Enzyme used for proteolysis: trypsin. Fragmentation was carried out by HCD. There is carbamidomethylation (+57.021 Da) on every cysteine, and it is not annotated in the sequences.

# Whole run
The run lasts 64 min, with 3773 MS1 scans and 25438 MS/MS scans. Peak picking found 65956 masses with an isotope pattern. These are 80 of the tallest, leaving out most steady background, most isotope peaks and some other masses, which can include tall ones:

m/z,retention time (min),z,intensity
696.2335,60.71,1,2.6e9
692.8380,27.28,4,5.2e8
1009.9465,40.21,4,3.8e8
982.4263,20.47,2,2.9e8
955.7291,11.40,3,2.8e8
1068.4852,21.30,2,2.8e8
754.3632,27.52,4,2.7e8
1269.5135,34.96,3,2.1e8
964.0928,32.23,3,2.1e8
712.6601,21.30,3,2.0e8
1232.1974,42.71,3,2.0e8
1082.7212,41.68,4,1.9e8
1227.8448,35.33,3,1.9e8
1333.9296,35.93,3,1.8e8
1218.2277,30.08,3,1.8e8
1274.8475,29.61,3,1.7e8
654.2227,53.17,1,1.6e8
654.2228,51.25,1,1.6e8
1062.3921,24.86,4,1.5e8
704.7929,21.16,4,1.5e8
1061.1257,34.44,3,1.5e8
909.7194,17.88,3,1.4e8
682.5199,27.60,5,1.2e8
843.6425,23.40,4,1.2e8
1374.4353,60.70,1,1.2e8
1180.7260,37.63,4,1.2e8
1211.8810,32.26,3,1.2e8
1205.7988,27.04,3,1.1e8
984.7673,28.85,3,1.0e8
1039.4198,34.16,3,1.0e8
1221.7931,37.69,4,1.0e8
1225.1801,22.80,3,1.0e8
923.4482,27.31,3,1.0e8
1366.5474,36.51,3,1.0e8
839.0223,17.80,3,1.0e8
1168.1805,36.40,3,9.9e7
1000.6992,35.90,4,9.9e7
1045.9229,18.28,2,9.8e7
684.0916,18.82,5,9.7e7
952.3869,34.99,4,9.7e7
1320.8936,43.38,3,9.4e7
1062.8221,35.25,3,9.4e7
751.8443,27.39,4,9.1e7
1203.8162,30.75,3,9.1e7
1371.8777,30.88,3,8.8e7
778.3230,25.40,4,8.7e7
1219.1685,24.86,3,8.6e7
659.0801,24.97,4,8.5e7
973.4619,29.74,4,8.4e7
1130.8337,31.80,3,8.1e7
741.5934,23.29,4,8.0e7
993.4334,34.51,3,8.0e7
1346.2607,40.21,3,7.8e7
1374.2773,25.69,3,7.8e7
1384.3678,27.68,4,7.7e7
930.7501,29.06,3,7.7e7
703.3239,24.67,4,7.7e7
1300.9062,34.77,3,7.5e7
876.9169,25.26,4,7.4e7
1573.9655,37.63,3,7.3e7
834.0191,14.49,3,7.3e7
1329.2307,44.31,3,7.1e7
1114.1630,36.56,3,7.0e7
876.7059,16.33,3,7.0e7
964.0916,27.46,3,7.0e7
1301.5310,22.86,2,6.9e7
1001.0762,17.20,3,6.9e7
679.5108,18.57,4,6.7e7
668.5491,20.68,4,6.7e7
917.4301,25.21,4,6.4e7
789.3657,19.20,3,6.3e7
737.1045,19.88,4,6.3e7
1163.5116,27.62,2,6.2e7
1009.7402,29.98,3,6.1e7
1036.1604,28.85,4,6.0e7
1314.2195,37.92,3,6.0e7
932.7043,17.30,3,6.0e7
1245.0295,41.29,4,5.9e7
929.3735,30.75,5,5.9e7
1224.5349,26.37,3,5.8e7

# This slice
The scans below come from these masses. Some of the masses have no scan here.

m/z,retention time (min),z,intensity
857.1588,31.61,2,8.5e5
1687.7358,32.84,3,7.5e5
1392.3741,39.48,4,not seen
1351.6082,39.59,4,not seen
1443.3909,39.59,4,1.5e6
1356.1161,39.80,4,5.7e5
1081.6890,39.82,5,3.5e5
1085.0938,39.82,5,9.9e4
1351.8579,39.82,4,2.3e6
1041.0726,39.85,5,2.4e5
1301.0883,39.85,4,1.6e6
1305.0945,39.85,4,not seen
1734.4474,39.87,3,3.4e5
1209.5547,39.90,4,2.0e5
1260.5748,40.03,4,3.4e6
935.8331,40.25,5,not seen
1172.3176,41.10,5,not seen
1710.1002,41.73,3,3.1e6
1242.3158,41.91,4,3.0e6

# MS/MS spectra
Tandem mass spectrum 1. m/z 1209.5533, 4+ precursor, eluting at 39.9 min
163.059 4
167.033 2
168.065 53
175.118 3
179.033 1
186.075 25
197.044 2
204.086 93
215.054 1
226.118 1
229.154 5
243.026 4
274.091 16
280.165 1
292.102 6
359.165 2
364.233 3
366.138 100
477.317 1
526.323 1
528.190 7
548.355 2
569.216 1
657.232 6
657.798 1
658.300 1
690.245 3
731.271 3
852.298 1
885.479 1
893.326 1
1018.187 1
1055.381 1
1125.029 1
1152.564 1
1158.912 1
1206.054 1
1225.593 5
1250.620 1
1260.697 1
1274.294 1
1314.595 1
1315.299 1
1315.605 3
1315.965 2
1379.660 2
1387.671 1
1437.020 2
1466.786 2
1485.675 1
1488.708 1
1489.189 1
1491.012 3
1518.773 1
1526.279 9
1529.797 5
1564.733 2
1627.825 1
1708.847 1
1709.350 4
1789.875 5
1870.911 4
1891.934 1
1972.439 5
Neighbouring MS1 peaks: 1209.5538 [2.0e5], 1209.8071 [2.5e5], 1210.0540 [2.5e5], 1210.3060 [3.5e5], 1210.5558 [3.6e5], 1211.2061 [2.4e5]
Match: RSDSVILNVLYGPDAPTISPLNTSYR carrying about 1986 Da of N-glycan of unsettled composition, taking the precursor as the M+1 isotope peak (prob. 90%)
Labelled peaks: 366.138: HexHexNAc | 204.086: HexNAc | 168.065: HexNAc-2H2O | 186.075: HexNAc-H2O | 274.091: NeuAc-H2O | 1526.279: Y1++ | 528.190: Hex2HexNAc | 292.102: NeuAc | 657.232: HexHexNAcNeuAc | 1789.875: Y4++ | 1529.797: b14 | 1709.350: Y3++ M+1 | 1870.911: Y5++ | 175.118: y1 | 359.165: b3 | 1708.847: Y3++ | 1627.825: Y2++ | 1260.697: b11 | 885.479: b8

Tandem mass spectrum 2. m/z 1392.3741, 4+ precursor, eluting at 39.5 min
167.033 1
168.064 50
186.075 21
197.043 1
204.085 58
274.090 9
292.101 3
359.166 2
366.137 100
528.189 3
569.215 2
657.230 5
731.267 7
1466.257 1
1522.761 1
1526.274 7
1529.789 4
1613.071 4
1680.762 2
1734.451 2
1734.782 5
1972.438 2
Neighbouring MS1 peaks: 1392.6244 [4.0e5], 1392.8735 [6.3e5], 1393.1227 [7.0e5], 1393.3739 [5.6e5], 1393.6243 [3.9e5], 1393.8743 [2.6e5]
Match: none found

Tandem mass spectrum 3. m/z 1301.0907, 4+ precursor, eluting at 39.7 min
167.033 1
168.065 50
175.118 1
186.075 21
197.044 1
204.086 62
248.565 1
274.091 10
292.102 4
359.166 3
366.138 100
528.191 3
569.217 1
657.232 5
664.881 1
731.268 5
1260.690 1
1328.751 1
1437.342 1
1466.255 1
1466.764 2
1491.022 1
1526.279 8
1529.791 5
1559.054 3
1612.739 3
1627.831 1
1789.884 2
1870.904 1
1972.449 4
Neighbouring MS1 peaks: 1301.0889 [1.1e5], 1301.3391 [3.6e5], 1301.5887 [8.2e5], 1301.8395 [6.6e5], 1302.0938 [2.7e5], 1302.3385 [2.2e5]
Match: unidentified

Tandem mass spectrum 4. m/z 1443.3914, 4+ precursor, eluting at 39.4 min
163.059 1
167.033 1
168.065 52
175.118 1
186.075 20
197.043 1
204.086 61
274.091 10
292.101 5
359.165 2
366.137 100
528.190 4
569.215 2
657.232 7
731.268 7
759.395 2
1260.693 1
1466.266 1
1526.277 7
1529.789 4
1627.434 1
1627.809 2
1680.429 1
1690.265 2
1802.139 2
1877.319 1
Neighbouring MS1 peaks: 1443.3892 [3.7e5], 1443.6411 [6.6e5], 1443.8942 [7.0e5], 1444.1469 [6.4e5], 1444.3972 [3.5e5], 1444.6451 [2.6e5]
Match: not identified

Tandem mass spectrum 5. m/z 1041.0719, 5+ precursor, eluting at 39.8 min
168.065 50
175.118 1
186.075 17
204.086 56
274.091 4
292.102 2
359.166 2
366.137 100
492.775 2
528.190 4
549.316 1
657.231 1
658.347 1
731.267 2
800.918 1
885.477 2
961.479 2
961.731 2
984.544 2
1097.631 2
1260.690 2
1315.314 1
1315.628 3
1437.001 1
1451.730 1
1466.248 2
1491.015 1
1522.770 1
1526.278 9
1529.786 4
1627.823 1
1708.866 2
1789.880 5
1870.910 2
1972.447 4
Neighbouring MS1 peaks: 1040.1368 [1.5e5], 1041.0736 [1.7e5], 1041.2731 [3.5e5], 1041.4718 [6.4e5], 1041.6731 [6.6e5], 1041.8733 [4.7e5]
Match: RSDSVILNVLYGPDAPTISPLNTSYR, glycosylated (about 2353 Da of glycan, composition uncertain) (prob. 90%)
Labelled peaks: 366.137: HexHexNAc | 204.086: HexNAc | 168.065: HexNAc-2H2O | 186.075: HexNAc-H2O | 1526.278: Y1++ | 1789.880: Y4++ | 528.190: Hex2HexNAc | 1529.786: b14 | 984.544: b9 | 885.477: b8 | 492.775: b9++ | 359.166: b3 | 1870.910: Y5++ | 1260.690: b11 | 1097.631: b10 | 549.316: b10++ | 800.918: b15++ | 1627.823: Y2++ | 658.347: b6 | 175.118: y1

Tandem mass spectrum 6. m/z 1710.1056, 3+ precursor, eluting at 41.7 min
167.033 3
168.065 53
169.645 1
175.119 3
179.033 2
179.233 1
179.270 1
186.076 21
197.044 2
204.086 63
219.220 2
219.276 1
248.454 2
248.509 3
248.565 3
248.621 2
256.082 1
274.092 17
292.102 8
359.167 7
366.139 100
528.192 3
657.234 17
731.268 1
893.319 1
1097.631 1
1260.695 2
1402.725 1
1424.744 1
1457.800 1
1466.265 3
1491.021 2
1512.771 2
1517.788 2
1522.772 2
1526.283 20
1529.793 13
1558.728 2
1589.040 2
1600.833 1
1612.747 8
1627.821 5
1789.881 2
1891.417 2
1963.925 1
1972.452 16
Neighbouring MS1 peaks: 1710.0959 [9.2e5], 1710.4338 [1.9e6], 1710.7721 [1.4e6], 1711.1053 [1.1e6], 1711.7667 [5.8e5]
Match: RSDSVILNVLYGPDAPTISPLN(HexNAc5Hex6NeuAc1)TSYR as its M+1 isotope (prob. 90%)
Labelled peaks: 366.139: HexHexNAc | 204.086: HexNAc | 168.065: HexNAc-2H2O | 186.076: HexNAc-H2O | 1526.283: Y1++ | 274.092: NeuAc-H2O | 657.234: HexHexNAcNeuAc | 1529.793: b14 | 292.102: NeuAc | 359.167: b3 | 1627.821: Y2++ | 528.192: Hex2HexNAc | 175.119: y1 | 1260.695: b11 | 1789.881: Y4++ | 1512.771: b14-NH3 | 1097.631: b10 | 1424.744: Y0++ | 1600.833: b15

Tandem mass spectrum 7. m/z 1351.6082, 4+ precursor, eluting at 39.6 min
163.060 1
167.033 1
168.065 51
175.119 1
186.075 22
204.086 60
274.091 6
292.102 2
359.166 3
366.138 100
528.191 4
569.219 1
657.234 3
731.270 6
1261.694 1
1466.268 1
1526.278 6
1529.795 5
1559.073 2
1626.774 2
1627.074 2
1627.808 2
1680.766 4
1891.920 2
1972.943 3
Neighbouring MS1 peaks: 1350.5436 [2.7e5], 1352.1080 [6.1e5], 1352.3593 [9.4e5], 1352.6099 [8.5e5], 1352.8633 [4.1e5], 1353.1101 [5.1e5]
Match: none found

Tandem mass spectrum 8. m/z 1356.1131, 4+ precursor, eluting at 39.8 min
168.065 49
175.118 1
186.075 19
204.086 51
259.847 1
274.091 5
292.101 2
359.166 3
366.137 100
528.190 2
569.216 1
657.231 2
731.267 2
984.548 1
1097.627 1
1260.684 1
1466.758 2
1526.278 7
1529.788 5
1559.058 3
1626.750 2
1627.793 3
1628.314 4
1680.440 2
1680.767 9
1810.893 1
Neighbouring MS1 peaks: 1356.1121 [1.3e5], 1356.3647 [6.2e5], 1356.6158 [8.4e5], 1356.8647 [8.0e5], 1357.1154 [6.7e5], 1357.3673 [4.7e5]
Match: not identified

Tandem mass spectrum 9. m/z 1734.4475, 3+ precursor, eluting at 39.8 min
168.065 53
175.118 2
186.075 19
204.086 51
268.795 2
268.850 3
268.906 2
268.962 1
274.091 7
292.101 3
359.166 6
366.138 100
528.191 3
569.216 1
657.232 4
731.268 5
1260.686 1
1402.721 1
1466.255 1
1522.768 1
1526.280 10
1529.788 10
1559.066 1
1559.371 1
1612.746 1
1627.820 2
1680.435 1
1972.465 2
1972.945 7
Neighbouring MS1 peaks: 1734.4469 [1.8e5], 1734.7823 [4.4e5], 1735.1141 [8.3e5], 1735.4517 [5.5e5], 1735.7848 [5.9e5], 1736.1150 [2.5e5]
Match: no peptide assigned

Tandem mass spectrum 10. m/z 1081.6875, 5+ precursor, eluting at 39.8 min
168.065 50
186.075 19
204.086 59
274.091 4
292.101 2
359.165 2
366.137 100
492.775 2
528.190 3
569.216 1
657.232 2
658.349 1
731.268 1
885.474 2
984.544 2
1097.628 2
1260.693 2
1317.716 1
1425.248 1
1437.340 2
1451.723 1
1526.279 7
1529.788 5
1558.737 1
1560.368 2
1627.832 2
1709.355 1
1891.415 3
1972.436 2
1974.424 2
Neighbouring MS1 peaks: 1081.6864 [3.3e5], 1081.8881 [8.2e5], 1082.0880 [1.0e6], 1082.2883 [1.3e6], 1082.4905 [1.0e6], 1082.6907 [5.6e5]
Match: RSDSVILNVLYGPDAPTISPLNTSYR carrying about 2556 Da of N-glycan of unsettled composition (prob. 90%)
Labelled peaks: 366.137: HexHexNAc | 204.086: HexNAc | 168.065: HexNAc-2H2O | 186.075: HexNAc-H2O | 1526.279: Y1++ | 1529.788: b14 | 528.190: Hex2HexNAc | 359.165: b3 | 885.474: b8 | 1627.832: Y2++ | 1097.628: b10 | 984.544: b9 | 1260.693: b11 | 492.775: b9++ | 658.349: b6 | 1317.716: b12

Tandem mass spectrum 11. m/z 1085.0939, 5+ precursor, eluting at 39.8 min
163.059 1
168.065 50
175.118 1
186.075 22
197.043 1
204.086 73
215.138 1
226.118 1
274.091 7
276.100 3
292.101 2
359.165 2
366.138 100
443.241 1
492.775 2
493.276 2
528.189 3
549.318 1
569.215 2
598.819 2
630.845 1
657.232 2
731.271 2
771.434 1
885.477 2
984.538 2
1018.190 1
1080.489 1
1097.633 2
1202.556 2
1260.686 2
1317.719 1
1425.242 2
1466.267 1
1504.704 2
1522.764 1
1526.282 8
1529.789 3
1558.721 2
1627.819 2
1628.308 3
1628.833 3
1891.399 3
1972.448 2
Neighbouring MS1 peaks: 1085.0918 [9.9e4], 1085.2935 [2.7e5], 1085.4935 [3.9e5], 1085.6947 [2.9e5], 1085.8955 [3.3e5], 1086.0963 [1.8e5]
Match: RSDSVILNVLYGPDAPTISPLNTSYR with an N-glycan of about 2571 Da, composition not settled, taking the precursor as the M+2 isotope peak (prob. 90%)
Labelled peaks: 366.138: HexHexNAc | 204.086: HexNAc | 168.065: HexNAc-2H2O | 186.075: HexNAc-H2O | 1526.282: Y1++ | 274.091: NeuAc-H2O | 1628.308: Y2++ M+1 | 1529.789: b14 | 528.189: Hex2HexNAc | 1097.633: b10 | 657.232: HexHexNAcNeuAc | 984.538: b9 | 292.101: NeuAc | 493.276: b9++ M+1 | 885.477: b8 | 1260.686: b11 | 359.165: b3 | 492.775: b9++ | 1627.819: Y2++ | 1317.719: b12 | 215.138: TI internal | 175.118: y1 | 771.434: b7 | 630.845: b11++ | 443.241: b8++ | 549.318: b10++

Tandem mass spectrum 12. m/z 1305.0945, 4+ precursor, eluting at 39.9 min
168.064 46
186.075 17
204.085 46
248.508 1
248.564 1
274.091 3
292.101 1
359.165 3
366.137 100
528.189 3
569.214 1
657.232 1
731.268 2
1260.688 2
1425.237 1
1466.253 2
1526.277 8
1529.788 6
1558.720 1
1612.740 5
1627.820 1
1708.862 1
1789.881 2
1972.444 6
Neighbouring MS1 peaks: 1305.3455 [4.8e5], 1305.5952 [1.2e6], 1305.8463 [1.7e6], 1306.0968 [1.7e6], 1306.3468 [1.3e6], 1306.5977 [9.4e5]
Match: not identified

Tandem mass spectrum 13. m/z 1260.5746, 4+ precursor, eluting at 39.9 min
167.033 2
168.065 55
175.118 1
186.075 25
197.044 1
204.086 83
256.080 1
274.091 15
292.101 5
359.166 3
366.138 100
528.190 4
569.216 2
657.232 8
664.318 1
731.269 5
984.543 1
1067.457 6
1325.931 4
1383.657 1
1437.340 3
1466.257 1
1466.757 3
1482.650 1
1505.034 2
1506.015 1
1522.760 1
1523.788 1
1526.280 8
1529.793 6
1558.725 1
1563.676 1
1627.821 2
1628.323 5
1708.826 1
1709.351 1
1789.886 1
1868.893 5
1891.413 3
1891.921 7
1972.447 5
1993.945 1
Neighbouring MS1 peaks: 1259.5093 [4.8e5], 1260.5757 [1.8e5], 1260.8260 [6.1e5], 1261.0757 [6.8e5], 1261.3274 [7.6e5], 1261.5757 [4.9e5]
Match: unidentified

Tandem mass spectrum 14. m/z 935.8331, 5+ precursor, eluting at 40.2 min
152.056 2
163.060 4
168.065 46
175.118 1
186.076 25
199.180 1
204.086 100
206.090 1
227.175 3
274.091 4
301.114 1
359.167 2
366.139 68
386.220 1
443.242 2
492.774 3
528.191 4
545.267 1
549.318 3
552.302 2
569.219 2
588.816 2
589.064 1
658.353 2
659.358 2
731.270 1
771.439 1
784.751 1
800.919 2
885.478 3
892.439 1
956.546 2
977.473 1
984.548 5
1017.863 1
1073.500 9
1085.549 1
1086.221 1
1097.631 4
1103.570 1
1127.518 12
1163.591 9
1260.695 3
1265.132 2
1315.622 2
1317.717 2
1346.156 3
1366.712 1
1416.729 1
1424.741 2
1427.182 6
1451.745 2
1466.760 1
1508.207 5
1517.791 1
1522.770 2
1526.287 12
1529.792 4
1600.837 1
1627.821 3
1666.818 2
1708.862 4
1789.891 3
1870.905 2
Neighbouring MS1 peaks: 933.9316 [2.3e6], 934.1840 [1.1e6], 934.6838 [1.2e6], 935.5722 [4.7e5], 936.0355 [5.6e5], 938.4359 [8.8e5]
Match: RSDSVILNVLYGPDAPTISPLN(HexNAc5Hex5)TSYR as its M+1 isotope (prob. 90%)
Labelled peaks: 204.086: HexNAc | 366.139: HexHexNAc | 168.065: HexNAc-2H2O | 186.076: HexNAc-H2O | 1526.287: Y1++ | 984.548: b9 | 528.191: Hex2HexNAc | 1529.792: b14 | 1708.862: Y3++ | 1097.631: b10 | 549.318: b10++ | 492.774: b9++ | 1627.821: Y2++ | 885.478: b8 | 1260.695: b11 | 1789.891: Y4++ | 227.175: IL internal | 800.919: b15++ | 659.358: b12++ | 658.353: b6 | 1870.905: Y5++ | 1424.741: Y0++ | 1317.717: b12 | 359.167: b3 | 443.242: b8++ | 956.546: a9 | 1017.863: Y1+++ | 175.118: y1 | 1085.549: Y2+++ | 199.180: IL-CO internal | 1600.837: b15 | 771.439: b7 | 545.267: b5 | 386.220: b7++

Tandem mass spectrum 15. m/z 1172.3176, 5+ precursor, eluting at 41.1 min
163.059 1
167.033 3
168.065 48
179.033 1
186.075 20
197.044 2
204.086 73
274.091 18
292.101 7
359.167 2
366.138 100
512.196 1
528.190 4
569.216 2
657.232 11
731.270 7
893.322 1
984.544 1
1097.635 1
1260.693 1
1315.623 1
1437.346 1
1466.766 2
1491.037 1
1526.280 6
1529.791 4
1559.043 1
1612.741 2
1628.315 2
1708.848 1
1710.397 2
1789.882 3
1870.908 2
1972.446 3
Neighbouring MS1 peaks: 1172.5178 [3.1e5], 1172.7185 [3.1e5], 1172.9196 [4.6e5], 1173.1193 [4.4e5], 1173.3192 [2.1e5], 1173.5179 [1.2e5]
Match: RSDSVILNVLYGPDAPTISPLN(HexNAc5Hex6Fuc1NeuAc3)TSYR as its M+2 isotope (prob. 90%)
Labelled peaks: 366.138: HexHexNAc | 204.086: HexNAc | 168.065: HexNAc-2H2O | 186.075: HexNAc-H2O | 274.091: NeuAc-H2O | 657.232: HexHexNAcNeuAc | 292.101: NeuAc | 1526.280: Y1++ | 1529.791: b14 | 528.190: Hex2HexNAc | 1789.882: Y4++ | 359.167: b3 | 1870.908: Y5++ | 1097.635: b10 | 1708.848: Y3++ | 1260.693: b11 | 512.196: HexHexNAcFuc | 984.544: b9

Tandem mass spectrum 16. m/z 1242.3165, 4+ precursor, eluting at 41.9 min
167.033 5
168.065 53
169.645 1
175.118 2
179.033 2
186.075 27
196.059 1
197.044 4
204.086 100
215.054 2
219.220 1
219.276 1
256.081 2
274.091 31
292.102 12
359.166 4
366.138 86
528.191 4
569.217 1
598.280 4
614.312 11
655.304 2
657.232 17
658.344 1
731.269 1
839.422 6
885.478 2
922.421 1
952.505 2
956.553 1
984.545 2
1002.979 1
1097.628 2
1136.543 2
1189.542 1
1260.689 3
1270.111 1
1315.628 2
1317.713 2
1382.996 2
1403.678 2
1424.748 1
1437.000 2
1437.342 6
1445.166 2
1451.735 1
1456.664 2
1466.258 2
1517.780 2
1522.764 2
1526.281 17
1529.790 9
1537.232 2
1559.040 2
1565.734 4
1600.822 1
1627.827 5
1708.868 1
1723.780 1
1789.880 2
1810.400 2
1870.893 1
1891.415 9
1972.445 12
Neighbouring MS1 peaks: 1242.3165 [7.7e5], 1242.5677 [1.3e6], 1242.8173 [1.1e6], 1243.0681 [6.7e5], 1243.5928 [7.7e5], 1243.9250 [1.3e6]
Match: RSDSVILNVLYGPDAPTISPLN(HexNAc5Hex5NeuAc1)TSYR as its M+1 isotope (prob. 90%)
Labelled peaks: 204.086: HexNAc | 366.138: HexHexNAc | 168.065: HexNAc-2H2O | 274.091: NeuAc-H2O | 186.075: HexNAc-H2O | 1526.281: Y1++ | 657.232: HexHexNAcNeuAc | 292.102: NeuAc | 1529.790: b14 | 1627.827: Y2++ | 359.166: b3 | 528.191: Hex2HexNAc | 1260.689: b11 | 1789.880: Y4++ | 1097.628: b10 | 1317.713: b12 | 984.545: b9 | 885.478: b8 | 175.118: y1 | 1870.893: Y5++ | 1424.748: Y0++ | 1600.822: b15 | 956.553: a9 | 658.344: b6

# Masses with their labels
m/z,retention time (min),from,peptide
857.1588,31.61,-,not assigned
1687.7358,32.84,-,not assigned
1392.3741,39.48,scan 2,not assigned
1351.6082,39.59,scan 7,not assigned
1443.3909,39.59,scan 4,not assigned
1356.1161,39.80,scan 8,not assigned
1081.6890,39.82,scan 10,"RSDSVILNVLYGPDAPTISPLNTSYR with an N-glycan of about 2556 Da, composition not settled"
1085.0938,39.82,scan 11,"RSDSVILNVLYGPDAPTISPLNTSYR, glycosylated (about 2571 Da of glycan, composition uncertain), taking the precursor as the M+2 isotope peak"
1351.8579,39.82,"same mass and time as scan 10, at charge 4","RSDSVILNVLYGPDAPTISPLNTSYR with an N-glycan of about 2556 Da, composition not settled"
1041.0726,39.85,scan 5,"RSDSVILNVLYGPDAPTISPLNTSYR, glycosylated (about 2353 Da of glycan, composition uncertain)"
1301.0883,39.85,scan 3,not assigned
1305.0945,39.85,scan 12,not assigned
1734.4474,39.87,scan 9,not assigned
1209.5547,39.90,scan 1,"RSDSVILNVLYGPDAPTISPLNTSYR, glycosylated (about 1986 Da of glycan, composition uncertain), taking the precursor as the M+1 isotope peak"
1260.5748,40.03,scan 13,not assigned
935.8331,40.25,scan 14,RSDSVILNVLYGPDAPTISPLN(HexNAc5Hex5)TSYR as its M+1 isotope
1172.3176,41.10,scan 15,RSDSVILNVLYGPDAPTISPLN(HexNAc5Hex6Fuc1NeuAc3)TSYR as its M+2 isotope
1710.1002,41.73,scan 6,RSDSVILNVLYGPDAPTISPLN(HexNAc5Hex6NeuAc1)TSYR as its M+1 isotope
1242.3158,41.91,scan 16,RSDSVILNVLYGPDAPTISPLN(HexNAc5Hex5NeuAc1)TSYR as its M+1 isotope